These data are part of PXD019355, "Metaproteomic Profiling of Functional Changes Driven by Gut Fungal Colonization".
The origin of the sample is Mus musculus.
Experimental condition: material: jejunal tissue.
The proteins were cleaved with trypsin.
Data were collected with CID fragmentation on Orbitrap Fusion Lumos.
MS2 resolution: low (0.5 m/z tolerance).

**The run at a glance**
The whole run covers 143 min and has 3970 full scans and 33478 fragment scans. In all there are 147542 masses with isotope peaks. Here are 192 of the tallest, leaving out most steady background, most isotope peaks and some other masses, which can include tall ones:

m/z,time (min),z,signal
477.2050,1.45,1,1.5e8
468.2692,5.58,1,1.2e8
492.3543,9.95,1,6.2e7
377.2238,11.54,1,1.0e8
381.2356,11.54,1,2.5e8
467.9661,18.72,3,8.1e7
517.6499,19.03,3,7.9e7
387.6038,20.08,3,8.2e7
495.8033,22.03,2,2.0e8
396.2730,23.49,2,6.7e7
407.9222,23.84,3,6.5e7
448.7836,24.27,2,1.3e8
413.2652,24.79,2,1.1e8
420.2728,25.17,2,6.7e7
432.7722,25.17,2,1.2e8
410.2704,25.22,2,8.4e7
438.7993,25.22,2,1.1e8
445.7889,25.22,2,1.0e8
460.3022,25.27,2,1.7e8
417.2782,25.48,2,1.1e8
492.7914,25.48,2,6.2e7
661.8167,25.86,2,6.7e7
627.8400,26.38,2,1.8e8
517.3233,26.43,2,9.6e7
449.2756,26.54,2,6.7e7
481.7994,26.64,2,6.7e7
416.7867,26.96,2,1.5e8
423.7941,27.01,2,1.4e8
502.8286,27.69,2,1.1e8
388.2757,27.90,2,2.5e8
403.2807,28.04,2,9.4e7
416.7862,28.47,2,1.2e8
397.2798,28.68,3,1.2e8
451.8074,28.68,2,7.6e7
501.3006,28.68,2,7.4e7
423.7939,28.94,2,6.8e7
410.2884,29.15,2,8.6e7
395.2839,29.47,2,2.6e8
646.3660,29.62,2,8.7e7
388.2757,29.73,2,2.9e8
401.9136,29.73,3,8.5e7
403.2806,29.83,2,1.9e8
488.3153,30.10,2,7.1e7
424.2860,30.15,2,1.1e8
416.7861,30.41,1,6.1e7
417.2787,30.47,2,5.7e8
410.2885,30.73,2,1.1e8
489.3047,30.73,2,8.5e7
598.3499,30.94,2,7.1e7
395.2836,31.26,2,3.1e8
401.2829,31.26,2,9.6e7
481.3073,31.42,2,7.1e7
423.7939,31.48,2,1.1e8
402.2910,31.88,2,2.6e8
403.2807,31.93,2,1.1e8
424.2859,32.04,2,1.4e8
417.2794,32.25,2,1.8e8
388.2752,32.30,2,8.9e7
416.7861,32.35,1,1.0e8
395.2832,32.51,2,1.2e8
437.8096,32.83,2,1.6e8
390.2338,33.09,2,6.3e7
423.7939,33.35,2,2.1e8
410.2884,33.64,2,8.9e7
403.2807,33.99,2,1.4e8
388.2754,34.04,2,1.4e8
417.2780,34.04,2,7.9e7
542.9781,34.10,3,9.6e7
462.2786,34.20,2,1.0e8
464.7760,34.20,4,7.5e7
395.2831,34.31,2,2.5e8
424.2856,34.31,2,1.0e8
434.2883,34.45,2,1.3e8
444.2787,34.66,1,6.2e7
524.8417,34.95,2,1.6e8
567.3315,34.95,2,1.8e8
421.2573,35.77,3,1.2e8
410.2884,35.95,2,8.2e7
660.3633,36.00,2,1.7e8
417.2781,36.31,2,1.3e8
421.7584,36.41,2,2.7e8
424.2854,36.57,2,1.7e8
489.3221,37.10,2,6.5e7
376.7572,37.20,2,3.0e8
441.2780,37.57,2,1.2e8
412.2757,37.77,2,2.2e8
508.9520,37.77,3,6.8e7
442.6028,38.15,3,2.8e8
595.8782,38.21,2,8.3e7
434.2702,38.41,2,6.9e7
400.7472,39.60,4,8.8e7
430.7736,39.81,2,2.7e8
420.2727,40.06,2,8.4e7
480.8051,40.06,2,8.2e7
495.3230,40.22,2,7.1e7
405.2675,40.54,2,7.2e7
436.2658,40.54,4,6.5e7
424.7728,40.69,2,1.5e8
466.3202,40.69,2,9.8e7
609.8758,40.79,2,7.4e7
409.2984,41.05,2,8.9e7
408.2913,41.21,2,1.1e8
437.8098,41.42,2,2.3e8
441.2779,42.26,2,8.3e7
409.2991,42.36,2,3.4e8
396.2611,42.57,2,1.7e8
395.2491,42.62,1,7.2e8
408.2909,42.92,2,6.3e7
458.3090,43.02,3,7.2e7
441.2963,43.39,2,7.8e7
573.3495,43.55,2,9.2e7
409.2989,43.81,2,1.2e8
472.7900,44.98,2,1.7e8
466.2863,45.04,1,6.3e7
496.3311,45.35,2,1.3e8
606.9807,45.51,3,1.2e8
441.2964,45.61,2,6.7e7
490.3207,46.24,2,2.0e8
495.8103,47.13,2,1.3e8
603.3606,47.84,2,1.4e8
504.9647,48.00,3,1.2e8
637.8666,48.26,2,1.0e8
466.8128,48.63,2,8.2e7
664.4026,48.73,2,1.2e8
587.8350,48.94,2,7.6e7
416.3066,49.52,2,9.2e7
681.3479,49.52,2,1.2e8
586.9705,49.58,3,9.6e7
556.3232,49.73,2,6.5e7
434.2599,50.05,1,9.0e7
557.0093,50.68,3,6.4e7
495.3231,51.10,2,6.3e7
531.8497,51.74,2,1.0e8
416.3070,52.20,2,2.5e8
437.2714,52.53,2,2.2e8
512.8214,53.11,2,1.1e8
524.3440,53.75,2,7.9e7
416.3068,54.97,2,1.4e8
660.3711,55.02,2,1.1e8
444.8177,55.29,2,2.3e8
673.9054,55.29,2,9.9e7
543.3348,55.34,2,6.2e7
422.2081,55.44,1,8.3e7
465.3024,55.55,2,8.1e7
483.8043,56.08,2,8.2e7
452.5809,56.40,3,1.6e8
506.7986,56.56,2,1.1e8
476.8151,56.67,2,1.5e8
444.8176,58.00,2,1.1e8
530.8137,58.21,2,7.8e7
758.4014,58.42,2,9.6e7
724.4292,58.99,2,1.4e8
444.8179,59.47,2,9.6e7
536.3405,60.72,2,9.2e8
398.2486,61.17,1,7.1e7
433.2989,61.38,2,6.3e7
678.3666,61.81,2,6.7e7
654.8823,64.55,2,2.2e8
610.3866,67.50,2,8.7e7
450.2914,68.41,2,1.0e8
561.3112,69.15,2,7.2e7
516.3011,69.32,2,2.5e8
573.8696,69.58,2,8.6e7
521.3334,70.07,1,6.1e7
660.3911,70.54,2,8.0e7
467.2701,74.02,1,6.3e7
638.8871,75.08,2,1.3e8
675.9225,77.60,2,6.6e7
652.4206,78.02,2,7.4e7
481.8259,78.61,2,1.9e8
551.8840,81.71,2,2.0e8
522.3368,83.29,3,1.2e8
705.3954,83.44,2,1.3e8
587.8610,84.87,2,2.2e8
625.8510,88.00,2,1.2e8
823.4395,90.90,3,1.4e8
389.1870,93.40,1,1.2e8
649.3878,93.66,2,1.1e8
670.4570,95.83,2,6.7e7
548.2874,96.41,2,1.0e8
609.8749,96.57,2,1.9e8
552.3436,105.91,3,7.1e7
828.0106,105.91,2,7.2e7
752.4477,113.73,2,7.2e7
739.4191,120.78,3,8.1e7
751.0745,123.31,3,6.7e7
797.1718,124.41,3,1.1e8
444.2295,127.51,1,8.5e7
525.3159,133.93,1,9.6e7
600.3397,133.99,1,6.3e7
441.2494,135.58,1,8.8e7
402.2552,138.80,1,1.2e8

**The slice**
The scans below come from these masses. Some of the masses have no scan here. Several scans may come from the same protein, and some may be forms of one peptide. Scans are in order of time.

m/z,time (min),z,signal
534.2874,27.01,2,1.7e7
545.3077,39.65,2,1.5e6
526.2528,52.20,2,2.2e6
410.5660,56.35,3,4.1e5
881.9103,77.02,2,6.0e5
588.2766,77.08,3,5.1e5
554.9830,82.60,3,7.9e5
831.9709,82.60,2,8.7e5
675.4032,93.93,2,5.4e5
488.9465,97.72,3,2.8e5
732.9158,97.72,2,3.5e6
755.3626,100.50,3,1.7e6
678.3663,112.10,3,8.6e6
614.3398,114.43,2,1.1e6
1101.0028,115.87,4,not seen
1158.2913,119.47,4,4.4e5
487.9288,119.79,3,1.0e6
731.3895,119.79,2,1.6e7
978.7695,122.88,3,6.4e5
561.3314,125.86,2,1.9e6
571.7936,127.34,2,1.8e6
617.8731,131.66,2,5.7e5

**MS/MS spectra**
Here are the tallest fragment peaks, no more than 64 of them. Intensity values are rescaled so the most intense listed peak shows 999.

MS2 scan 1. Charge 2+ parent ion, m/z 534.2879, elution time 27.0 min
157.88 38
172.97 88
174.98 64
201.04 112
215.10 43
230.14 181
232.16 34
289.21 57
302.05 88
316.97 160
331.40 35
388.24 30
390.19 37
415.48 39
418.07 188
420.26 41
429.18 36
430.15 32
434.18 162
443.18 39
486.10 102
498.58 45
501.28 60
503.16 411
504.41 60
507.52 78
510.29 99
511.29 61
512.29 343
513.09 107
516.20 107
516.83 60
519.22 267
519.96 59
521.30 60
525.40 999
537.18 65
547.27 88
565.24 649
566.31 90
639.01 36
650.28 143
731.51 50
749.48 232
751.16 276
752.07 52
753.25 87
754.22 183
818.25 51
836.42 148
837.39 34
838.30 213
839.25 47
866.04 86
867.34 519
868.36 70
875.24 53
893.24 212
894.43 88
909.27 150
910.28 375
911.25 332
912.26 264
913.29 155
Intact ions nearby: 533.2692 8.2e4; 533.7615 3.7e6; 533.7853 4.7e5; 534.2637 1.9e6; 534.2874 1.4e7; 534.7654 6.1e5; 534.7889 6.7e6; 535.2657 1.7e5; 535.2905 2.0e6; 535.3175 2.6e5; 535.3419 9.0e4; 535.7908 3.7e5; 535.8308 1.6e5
Peak annotations: y1 +R (174.98), y2 +G (232.16), y5 +PSS (503.16), y6 +F (650.28), y7 +T (751.16), b1 +[+229.1629]-S (316.97), b2 +T (418.07), b3 +F (565.24), b5 +PS (749.48), b6 +S (836.42), b7 +G (893.24), y2-NH3 (215.10), y3-NH3 (302.05), y4-H2O (388.24), y5-NH3 (486.10), b3-H2O (547.27), b6-H2O (818.25), b7-H2O (875.24), a1 (289.21), a2 (390.19), a3 (537.18), prec-H2O^2 (525.40), b3 iso1 (566.31), y7 iso1 (752.07), b6 iso1 (837.39), b7 iso1 (894.43)
Rank 1: [+229.1629]-STFPSSGR
P(correct): 99%

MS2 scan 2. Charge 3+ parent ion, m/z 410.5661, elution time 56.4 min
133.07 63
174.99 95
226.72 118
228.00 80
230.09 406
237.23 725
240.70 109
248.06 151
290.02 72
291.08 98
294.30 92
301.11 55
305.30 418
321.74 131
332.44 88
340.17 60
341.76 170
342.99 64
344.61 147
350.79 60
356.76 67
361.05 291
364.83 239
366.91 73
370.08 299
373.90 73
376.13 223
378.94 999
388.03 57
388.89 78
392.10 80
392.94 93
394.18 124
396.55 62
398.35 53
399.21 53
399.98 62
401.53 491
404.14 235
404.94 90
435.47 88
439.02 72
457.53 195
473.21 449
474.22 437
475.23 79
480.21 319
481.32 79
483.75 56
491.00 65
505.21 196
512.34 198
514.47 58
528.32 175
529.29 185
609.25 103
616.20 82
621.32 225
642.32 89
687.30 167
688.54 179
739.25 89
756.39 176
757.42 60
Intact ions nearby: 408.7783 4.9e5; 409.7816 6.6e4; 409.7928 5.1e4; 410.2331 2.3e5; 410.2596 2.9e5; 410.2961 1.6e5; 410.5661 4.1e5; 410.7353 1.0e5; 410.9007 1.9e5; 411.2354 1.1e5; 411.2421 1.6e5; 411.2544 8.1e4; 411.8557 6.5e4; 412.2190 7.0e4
Peak annotations: y1 +R (174.99), y2 +D (290.02), y3 +A (361.05), y5 +FL (621.32), y6^2 +E (376.13), b2 +[+229.1629]-LH (480.21), b2^2 (240.70), b3 +E (609.25), b3^2 (305.30), b4 +F (756.39), b4^2 (378.94), b7^2 +LAD (528.32), b5^2 or y7-H2O^2 (435.47), b2 iso1 (481.32), b4 iso1 (757.42)
Rank 1: [+229.1629]-LHEFLADR
P(correct): 99%

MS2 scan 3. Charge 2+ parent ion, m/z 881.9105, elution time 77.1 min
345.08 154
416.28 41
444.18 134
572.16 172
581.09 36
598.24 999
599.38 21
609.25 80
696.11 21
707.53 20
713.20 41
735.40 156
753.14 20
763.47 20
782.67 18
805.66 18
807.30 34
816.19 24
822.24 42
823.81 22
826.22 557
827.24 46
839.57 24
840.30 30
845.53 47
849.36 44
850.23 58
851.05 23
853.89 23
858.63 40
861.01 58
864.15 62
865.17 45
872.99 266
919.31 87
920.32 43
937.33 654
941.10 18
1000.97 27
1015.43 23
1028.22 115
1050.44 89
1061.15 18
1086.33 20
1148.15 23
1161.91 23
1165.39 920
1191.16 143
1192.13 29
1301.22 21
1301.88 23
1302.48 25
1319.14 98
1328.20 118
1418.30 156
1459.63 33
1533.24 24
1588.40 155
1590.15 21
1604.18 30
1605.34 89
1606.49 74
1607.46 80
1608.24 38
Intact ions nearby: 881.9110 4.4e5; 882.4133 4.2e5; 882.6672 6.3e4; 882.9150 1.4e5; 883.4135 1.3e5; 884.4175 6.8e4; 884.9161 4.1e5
Peak annotations: y4 (598.24), y5 +D (713.20), y6 +I (826.22), y8 +SD (1028.22), y9 +Y (1191.16), y10 +Q (1319.14), y11 +V (1418.30), b1 +[+229.1629]-D (345.08), b2 +V (444.18), b3 +Q (572.16), b4 +Y (735.40), b5 +S (822.24), b6 +D (937.33), b7 +I (1050.44), b8 +D (1165.39), b9 +Y (1328.20), b10 +M (1459.63), b11 +E (1588.40), y4-NH3 (581.09), y5-NH3 (696.11), y10-NH3 (1302.48), b6-H2O (919.31), a2 (416.28), prec-H2O^2 (872.99), y4 iso1 (599.38), y6 iso1 (827.24), y9 iso1 (1192.13)
Rank 1: [+229.1629]-DVQYSDIDYMER
P(correct): 99%

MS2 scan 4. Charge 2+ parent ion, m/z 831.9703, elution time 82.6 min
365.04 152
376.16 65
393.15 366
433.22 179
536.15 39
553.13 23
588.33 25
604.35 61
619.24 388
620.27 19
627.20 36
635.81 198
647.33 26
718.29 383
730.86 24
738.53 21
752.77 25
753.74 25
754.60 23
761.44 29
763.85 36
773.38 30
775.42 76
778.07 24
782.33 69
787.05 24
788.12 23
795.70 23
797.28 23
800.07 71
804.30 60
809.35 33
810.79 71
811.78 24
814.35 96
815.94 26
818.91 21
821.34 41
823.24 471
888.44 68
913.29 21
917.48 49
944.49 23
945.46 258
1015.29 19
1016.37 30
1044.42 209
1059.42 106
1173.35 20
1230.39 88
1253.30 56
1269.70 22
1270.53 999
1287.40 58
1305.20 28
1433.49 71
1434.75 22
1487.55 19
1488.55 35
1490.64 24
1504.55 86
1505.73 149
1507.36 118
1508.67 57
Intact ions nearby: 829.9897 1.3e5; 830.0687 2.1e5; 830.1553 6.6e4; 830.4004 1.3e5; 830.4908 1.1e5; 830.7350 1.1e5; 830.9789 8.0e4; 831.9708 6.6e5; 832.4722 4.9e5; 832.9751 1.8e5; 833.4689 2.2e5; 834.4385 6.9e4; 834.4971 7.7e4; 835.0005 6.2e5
Peak annotations: y1 +K[+229.1629] (376.16), y2 +G (433.22), y3 +W (619.24), y6 +GIV (888.44), y7 +G (945.46), y8 +N (1059.42), y10 +PN (1270.53), y10^2 (635.81), b1 +[+229.1629]-Y (393.15), b3 +PN (604.35), b5 +NG (775.42), b8 +GIV (1044.42), b9 +W (1230.39), b6-H2O (814.35), b10-H2O (1269.70), a1 (365.04), a6 (804.30), a7 (917.48), b4 or y4 (718.29), prec-H2O^2 (823.24), y3 iso1 (620.27)
Rank 1: [+229.1629]-YPNNGGIVWGK[+229.1629]
P(correct): 99%

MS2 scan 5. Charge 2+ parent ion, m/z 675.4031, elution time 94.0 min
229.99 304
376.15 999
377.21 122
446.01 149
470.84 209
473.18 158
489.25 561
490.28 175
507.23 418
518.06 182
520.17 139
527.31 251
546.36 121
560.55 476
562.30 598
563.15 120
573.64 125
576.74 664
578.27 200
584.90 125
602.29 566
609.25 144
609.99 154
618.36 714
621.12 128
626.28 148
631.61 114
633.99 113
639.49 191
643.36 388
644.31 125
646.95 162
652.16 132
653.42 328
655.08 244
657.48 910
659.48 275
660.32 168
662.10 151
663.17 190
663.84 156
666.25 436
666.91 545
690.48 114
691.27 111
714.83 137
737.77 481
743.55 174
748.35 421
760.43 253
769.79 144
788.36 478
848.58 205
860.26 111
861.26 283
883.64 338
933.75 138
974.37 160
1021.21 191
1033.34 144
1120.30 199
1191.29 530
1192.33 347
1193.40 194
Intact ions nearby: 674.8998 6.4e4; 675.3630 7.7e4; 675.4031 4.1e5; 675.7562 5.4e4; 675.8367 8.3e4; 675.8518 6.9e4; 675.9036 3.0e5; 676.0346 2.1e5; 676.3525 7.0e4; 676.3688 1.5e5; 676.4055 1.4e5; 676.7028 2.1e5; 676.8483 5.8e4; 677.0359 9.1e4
Peak annotations: y1 +K[+229.1629] (376.15), y2 +W (562.30), y3 +W (748.35), b3 +[+229.1629]-STA (489.25), b4 +L (602.29), b5 +W (788.36), b6 +W (974.37), a5 (760.43), prec-H2O^2 (666.25), y1 iso1 (377.21), b3 iso1 (490.28), y2 iso1 (563.15)
Rank 1: [+229.1629]-STALWWK[+229.1629]
P(correct): 98%

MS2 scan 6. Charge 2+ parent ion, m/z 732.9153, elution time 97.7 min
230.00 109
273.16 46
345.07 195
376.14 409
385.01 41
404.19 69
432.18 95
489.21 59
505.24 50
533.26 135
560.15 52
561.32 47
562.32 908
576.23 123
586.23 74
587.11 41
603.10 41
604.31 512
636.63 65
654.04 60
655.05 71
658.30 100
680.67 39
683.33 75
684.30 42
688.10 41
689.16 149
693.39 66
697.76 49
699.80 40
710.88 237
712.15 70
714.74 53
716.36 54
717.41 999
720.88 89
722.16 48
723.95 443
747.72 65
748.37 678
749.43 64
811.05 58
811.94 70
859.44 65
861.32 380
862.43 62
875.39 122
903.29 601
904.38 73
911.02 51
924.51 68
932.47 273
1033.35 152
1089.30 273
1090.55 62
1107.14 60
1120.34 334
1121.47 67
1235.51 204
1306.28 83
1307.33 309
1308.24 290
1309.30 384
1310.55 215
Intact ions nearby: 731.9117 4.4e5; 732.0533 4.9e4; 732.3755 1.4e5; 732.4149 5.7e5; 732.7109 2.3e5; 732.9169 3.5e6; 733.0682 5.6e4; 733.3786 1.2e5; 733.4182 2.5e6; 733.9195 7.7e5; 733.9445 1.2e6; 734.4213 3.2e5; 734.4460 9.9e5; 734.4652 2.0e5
Against scan 5, the neutral mass is about 115.02 Da heavier. The peaks in common include that scan's y1, y2 and y3. Moved by the same mass: scan 5's b3 to 604.31 (b4 here), b4 to 717.41 (b5 here), b5 to 903.29 (b6 here), b6 to 1089.30 (b7 here).
Peak annotations: y1 +K[+229.1629] (376.14), y2 +W (562.32), y3 +W (748.37), y4 +L (861.32), y5 +A (932.47), y6 +T (1033.35), y7 +S (1120.34), b1 +[+229.1629]-D (345.07), b2 +S (432.18), b3 +T (533.26), b4 +A (604.31), b5 +L (717.41), b6 +W (903.29), b7 +W (1089.30), b4-H2O (586.23), a2 (404.19), a3 (505.24), a4 (576.23), a6 (875.39), prec-H2O^2 (723.95), y3 iso1 (749.43), y4 iso1 (862.43), b6 iso1 (904.38), y7 iso1 (1121.47)
Rank 1: [+229.1629]-DSTALWWK[+229.1629]
P(correct): 99%

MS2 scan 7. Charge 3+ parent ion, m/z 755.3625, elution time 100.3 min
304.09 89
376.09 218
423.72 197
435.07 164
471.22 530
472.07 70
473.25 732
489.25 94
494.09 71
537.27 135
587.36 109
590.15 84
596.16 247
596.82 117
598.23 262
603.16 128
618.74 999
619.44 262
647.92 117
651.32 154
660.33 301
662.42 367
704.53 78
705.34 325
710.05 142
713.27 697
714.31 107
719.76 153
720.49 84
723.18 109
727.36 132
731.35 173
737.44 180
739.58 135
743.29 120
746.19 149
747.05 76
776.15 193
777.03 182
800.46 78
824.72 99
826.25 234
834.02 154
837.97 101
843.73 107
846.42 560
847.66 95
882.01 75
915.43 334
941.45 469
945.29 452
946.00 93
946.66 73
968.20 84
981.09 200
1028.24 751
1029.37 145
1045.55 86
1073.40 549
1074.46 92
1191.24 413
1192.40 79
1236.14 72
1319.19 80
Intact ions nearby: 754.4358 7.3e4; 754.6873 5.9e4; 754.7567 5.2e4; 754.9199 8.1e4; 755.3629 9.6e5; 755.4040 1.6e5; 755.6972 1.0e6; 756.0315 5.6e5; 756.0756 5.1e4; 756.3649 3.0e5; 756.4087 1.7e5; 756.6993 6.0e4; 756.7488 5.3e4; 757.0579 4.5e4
Compared with scan 3, the neutral mass is about 501.26 Da heavier. Recurring here: scan 3's y4, y5, y6, y8 and y9. Moved by the same mass: that scan's b1 to 846.42 (b5 here), b2 to 945.29 (b6 here), b3 to 1073.40 (b7 here).
Peak annotations: y2 +ER (304.09), y3 +M (435.07), y4 +Y (598.23), y5 +D (713.27), y6 +I (826.25), y7 +D (941.45), y8 +S (1028.24), y9 +Y (1191.24), y9^2 (596.16), y10^2 +Q (660.33), y11^2 +V (710.05), b2 +[+229.1629]-QI (471.22), b4 +PY (731.35), b5 +D (846.42), b6 +V (945.29), b6^2 (473.25), b7 +Q (1073.40), b8^2 +Y (618.74), b9^2 +S (662.42), b10^2 +D (719.76), b12^2 +ID (834.02), b13^2 +Y (915.43), b14^2 +M (981.09), y9-H2O^2 (587.36), y10-H2O^2 (651.32), b15^2 or a7 (1045.55), b2 iso1 (472.07), y5 iso1 (714.31), y8 iso1 (1029.37), b7 iso1 (1074.46), y9 iso1 (1192.40)
Rank 1: [+229.1629]-QIPYDVQYSDIDYMER
P(correct): 99%

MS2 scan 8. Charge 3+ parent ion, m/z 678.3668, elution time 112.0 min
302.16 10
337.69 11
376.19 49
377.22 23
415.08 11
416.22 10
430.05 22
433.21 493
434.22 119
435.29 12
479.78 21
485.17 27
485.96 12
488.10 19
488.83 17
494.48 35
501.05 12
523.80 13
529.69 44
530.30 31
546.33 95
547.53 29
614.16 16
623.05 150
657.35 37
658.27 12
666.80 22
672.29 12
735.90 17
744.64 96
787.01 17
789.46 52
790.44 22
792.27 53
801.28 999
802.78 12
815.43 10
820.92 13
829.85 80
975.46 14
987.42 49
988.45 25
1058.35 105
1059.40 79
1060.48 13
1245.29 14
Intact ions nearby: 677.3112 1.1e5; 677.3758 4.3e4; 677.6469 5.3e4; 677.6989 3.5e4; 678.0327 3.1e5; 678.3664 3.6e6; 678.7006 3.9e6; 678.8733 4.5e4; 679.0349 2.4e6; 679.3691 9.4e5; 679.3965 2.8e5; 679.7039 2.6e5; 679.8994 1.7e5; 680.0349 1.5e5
Peak annotations: y1 +K[+229.1629] (376.19), y2 +G (433.21), y3 +L (546.33), y5 +DQ (789.46), y10^2 (666.80), b7 (987.42), b7^2 (494.48), b8 +A (1058.35), b8^2 (529.69), b9^2 +W (623.05), b12^2 +DQL (801.28), b13^2 +G (829.85), y4-NH3 (657.35), b7-H2O^2 (485.17), b11^2 or y12-NH3^2 (744.64), y2 iso1 (434.22), y3 iso1 (547.53), y4-NH3 iso1 (658.27), y5 iso1 (790.44), b7 iso1 (988.45), b8 iso1 (1059.40)
Rank 1: [+229.1629]-WLGDNTAAWDQLGK[+229.1629]
P(correct): 99%

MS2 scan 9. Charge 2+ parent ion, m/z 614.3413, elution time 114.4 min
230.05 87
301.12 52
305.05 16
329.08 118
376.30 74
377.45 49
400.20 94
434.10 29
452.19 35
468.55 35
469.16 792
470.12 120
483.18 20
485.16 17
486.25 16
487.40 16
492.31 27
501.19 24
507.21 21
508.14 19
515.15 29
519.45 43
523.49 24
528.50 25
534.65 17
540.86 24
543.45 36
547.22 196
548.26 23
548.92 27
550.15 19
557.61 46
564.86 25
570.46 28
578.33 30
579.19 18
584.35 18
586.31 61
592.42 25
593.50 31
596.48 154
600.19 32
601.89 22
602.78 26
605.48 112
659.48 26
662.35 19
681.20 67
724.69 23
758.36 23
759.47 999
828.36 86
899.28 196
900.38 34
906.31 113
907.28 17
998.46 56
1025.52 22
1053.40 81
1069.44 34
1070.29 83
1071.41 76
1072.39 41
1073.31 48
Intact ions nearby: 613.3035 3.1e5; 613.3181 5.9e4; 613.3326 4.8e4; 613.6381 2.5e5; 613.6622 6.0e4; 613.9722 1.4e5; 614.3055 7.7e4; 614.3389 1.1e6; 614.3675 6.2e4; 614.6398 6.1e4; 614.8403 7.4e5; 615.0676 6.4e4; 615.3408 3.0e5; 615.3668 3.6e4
Peak annotations: y3 +FFR (469.16), y5 +PD (681.20), y6 +F (828.36), y7 +A (899.28), b1 +[+229.1629]-V (329.08), b2 +A (400.20), b3 +F (547.22), b5 +PD (759.47), b6 +F (906.31), b7 +F (1053.40), y2-NH3 (305.05), y3-NH3 (452.19), a1 (301.12), prec-H2O^2 (605.48), y3 iso1 (470.12), b3 iso1 (548.26), y7 iso1 (900.38), b6 iso1 (907.28)
Rank 1: [+229.1629]-VAFPDFFR
P(correct): 99%

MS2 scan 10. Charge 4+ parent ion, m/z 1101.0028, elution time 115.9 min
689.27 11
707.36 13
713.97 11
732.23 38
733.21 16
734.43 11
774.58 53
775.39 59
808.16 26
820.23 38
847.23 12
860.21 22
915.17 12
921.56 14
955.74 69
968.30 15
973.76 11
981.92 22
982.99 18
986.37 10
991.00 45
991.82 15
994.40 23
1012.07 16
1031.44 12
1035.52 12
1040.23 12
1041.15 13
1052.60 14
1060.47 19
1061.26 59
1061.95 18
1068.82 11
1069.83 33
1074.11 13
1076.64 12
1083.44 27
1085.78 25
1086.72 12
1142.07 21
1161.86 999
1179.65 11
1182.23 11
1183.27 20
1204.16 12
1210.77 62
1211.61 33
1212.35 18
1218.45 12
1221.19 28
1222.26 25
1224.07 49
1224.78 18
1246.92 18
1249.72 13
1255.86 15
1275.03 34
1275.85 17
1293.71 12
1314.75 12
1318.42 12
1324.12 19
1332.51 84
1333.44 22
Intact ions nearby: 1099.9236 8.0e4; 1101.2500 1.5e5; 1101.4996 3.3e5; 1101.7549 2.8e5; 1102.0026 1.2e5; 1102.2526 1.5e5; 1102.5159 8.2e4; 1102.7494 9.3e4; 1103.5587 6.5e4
Peak annotations: y21^2 (1161.86), y24^2 +GAV (1275.03), y25^2 +N (1332.51), b6 (732.23), b6 iso1 (733.21)
Rank 1: FDGLWIDMNEPSSFVNGAVPSGC[+57.0215]SDATLNHPPYMPHVEGR
P(correct): 90%

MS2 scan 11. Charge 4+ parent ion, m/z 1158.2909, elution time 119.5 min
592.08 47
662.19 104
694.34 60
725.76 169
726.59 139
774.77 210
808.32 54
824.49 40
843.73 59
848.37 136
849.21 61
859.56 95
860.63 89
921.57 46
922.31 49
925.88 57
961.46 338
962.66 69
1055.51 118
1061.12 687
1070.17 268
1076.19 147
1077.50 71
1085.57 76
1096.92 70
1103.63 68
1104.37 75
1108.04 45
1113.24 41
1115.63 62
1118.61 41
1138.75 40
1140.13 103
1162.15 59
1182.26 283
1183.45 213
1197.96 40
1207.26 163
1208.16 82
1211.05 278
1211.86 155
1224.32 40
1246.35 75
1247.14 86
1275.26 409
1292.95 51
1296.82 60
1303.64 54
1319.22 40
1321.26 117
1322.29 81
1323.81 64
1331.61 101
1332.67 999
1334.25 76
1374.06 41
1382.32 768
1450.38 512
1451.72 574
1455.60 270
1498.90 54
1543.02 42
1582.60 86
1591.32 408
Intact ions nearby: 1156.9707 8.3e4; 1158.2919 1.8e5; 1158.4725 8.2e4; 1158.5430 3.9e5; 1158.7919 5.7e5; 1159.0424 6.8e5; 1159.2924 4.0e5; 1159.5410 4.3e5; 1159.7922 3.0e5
Peak annotations: y10 (1182.26), y11 +H (1319.22), y15^2 (859.56), y22^2 (1211.05), y23^2 +A (1246.35), y25^2 +NG (1331.61), b4 (662.19), b5 +W (848.37), b6 +I (961.46), b7 +D (1076.19), b8 +M (1207.26), b9 +N (1321.26), b10 +E (1450.38), b10^2 (725.76), b21^2 (1247.14), b22^2 or y24^2 (1275.26), b5 iso1 (849.21), b6 iso1 (962.66), y10 iso1 (1183.45), b8 iso1 (1208.16), b9 iso1 (1322.29)
Rank 1: [+229.1629]-FDGLWIDMNEPSSFVNGAVPSGC[+57.0215]SDATLNHPPYMPHVEGR
P(correct): 99%

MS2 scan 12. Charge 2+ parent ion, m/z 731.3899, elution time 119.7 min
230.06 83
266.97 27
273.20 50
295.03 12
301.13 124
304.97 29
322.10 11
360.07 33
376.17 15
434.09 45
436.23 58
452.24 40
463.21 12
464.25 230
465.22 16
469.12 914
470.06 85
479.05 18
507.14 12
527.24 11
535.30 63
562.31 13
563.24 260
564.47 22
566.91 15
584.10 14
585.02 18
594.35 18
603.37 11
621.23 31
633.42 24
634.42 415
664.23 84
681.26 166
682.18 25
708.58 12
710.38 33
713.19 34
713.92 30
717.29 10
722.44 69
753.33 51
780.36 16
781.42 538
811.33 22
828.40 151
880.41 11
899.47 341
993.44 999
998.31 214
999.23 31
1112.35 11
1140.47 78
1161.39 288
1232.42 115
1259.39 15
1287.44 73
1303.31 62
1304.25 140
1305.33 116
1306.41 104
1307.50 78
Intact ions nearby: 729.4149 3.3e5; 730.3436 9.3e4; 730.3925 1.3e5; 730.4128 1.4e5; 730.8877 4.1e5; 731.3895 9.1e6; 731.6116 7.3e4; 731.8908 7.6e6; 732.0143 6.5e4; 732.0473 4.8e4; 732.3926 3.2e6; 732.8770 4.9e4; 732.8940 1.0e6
Compared with scan 9, this peptide measures about 234.10 Da heavier. Shared peaks include scan 9's y3, y5, y6 and y7. Moved by the same mass: scan 9's b1 to 563.24 (b3 here), b2 to 634.42 (b4 here), b3 to 781.42 (b5 here), b5 to 993.44 (b7 here), b6 to 1140.47 (b8 here).
Peak annotations: y2 +FR (322.10), y3 +F (469.12), y5 +PD (681.26), y6 +F (828.40), y7 +A (899.47), y8 +V (998.31), y9 +Y (1161.39), b1 +[+229.1629]-A (301.13), b2 +Y (464.25), b3 +V (563.24), b4 +A (634.42), b5 +F (781.42), b7 +PD (993.44), b8 +F (1140.47), b9 +F (1287.44), y2-NH3 (304.97), y3-NH3 (452.24), y5-NH3 (664.23), y6-NH3 (811.33), a1 (273.20), a2 (436.23), a3 (535.30), a5 (753.33), prec-H2O^2 (722.44), b2 iso1 (465.22), y3 iso1 (470.06), y5 iso1 (682.18), y8 iso1 (999.23)
Rank 1: [+229.1629]-AYVAFPDFFR
P(correct): 99%

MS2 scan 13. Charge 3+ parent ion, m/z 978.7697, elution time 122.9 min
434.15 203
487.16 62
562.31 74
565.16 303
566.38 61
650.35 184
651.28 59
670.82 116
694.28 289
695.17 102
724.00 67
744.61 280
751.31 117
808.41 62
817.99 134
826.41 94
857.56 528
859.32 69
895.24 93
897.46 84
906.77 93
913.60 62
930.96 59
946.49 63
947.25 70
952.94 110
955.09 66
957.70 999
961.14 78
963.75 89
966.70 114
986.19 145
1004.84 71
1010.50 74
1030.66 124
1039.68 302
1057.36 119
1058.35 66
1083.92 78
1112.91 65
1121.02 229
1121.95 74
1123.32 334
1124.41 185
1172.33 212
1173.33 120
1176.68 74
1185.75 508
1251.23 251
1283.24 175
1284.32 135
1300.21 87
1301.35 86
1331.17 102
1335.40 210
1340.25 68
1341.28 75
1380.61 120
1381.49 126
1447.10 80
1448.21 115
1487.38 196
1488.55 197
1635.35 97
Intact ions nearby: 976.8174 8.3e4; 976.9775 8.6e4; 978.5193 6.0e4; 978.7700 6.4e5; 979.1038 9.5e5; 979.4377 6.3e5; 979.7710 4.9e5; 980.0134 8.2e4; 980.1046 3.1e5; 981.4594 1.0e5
Peak annotations: y3 +C[+57.0215]VR (434.15), y4 +M (565.16), y5 +E (694.28), y6 +Y (857.56), y7 +E (986.19), y8 +A (1057.36), y9 +D (1172.33), y10 +Q (1300.21), y11^2 +F (724.00), y13^2 +GF (826.41), y14^2 +C[+57.0215] (906.77), b3 +[+229.1629]-GIS (487.16), b4 +Y (650.35), b5 +T (751.31), b6 +G (808.41), b7 +S (895.24), b8 +D (1010.50), b9 +I (1123.32), b9^2 (562.31), b11^2 +C[+57.0215]G (670.82), b12^2 +F (744.61), b13^2 +F (817.99), b17^2 (1039.68), b18^2 +Y (1121.02), b19^2 +E (1185.75), b20^2 +M (1251.23), b21^2 +C[+57.0215] (1331.17), b22^2 +V (1380.61), y14-H2O^2 (897.46), b19-H2O^2 (1176.68), b4 iso1 (651.28), y5 iso1 (695.17), y8 iso1 (1058.35), b9 iso1 (1124.41), y9 iso1 (1173.33), y10 iso1 (1301.35)
Rank 1: [+229.1629]-GISYTGSDIC[+57.0215]GFFQDAEYEMC[+57.0215]VR
P(correct): 99%

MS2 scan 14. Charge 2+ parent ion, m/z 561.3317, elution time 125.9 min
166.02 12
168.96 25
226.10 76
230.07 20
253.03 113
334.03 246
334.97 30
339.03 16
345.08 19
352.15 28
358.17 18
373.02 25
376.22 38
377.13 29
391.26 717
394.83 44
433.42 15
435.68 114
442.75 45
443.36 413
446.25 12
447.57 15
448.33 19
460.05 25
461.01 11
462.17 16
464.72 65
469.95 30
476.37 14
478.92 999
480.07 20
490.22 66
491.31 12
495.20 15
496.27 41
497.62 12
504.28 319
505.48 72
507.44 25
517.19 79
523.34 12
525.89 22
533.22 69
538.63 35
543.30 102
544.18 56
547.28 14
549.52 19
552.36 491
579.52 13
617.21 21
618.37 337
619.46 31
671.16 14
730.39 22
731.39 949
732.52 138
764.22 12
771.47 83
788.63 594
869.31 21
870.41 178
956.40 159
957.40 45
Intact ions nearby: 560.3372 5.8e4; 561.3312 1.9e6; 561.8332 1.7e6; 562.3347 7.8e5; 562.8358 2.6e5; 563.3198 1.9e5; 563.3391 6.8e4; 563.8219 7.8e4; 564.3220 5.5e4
Peak annotations: y3 +PAF (334.03), y4 +G (391.26), y5 +L (504.28), b3 +[+229.1629]-QFL (618.37), b4 +L (731.39), b5 +G (788.63), b7 +PA (956.40), b5-NH3 (771.47), prec-H2O^2 (552.36), b3 iso1 (619.46), b4 iso1 (732.52), b7 iso1 (957.40)
Rank 1: [+229.1629]-QFLLGPAF
P(correct): 99%

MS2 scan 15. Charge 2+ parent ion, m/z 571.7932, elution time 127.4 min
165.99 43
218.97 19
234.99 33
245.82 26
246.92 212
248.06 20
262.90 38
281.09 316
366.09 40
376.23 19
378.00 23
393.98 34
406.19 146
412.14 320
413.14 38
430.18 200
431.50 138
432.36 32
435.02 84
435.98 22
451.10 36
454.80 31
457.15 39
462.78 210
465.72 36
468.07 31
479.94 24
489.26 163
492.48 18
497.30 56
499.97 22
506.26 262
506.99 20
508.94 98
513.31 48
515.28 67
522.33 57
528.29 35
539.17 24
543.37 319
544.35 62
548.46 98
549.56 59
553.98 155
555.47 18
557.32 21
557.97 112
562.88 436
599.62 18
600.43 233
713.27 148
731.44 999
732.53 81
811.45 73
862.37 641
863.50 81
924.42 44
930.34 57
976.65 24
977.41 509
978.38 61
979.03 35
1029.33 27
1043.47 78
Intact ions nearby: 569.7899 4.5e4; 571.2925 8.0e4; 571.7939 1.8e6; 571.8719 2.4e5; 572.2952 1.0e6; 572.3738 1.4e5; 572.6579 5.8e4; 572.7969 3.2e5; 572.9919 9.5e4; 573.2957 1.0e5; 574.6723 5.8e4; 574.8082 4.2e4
Peak annotations: y1 +F (165.99), y2 +D (281.09), y3 +M (412.14), y6 +IGM (713.27), b2 +[+229.1629]-SI (430.18), b3 +I (543.37), b4 +G (600.43), b5 +M (731.44), b6 +M (862.37), b7 +D (977.41), a3 (515.28), prec-H2O^2 (562.88), y3 iso1 (413.14), b3 iso1 (544.35), b5 iso1 (732.53), b6 iso1 (863.50), b7 iso1 (978.38)
Rank 1: [+229.1629]-SIIGMMDF
P(correct): 99%

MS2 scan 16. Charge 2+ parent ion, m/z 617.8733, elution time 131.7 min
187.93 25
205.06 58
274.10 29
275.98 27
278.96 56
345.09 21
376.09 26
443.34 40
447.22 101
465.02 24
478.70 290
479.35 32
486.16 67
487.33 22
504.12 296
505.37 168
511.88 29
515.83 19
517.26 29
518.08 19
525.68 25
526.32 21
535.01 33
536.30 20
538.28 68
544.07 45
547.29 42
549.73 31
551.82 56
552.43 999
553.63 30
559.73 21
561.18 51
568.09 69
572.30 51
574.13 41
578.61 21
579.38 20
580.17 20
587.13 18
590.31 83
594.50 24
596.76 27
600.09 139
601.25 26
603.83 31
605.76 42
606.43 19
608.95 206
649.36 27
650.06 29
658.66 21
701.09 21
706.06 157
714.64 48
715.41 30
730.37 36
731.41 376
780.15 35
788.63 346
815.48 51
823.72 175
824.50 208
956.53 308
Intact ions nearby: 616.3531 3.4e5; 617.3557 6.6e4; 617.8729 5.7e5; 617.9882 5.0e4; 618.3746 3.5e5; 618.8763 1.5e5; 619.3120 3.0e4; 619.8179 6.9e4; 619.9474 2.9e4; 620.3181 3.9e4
Against scan 14, the neutral mass is about 113.08 Da heavier. The peaks in common include that scan's b4, b5 and b7. Moved by the same mass: scan 14's y3 to 447.22 (y4 here), y4 to 504.12 (y5 here).
Peak annotations: y4 (447.22), y5 +G (504.12), y7 +LL (730.37), b2 +[+229.1629]-QF (505.37), b4 +LL (731.41), b5 +G (788.63), b7 +PA (956.53), b3-H2O (600.09), a3 (590.31), prec-H2O^2 (608.95)
Rank 1: [+229.1629]-QFLLGPAFL
P(correct): 95%

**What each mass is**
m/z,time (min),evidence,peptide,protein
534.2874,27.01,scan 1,[+229.1629]-STFPSSGR,Mgam
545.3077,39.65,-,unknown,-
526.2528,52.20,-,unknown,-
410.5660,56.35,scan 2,[+229.1629]-LHEFLADR,Mgam
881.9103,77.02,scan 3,[+229.1629]-DVQYSDIDYMER,Mgam
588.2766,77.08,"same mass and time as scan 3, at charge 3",[+229.1629]-DVQYSDIDYMER,Mgam
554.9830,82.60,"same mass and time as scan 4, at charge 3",[+229.1629]-YPNNGGIVWGK[+229.1629],Mgam
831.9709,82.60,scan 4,[+229.1629]-YPNNGGIVWGK[+229.1629],Mgam
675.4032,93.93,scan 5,[+229.1629]-STALWWK[+229.1629],Mgam
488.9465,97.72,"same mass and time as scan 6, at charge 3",[+229.1629]-DSTALWWK[+229.1629],Mgam
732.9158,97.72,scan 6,[+229.1629]-DSTALWWK[+229.1629],Mgam
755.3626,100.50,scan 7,[+229.1629]-QIPYDVQYSDIDYMER,Mgam
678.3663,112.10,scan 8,[+229.1629]-WLGDNTAAWDQLGK[+229.1629],Mgam
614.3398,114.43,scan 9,[+229.1629]-VAFPDFFR,Mgam
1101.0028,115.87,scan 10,FDGLWIDMNEPSSFVNGAVPSGC[+57.0215]SDATLNHPPYMPHVEGR,Mgam
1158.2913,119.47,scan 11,[+229.1629]-FDGLWIDMNEPSSFVNGAVPSGC[+57.0215]SDATLNHPPYMPHVEGR,Mgam
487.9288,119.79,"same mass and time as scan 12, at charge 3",[+229.1629]-AYVAFPDFFR,Mgam
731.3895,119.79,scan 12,[+229.1629]-AYVAFPDFFR,Mgam
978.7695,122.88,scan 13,[+229.1629]-GISYTGSDIC[+57.0215]GFFQDAEYEMC[+57.0215]VR,Mgam
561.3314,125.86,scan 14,[+229.1629]-QFLLGPAF,Mgam
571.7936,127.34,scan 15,[+229.1629]-SIIGMMDF,Mgam
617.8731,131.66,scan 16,[+229.1629]-QFLLGPAFL,Mgam

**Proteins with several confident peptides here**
- Scans 1, 2, 3, 4, 5, 6, 7, 8, 9, 10, 11, 12, 13, 14, 15 and 16: 15 peptides of Sucrase-isomaltase, intestinal (Mgam, A0A571BF69). These scans cover residues 1244-1259, 1317-1327, 1352-1369, 1388-1427, 1485-1492, 1497-1518, 1522-1544, 1612-1619 and 1627-1635 of its 3616 residues.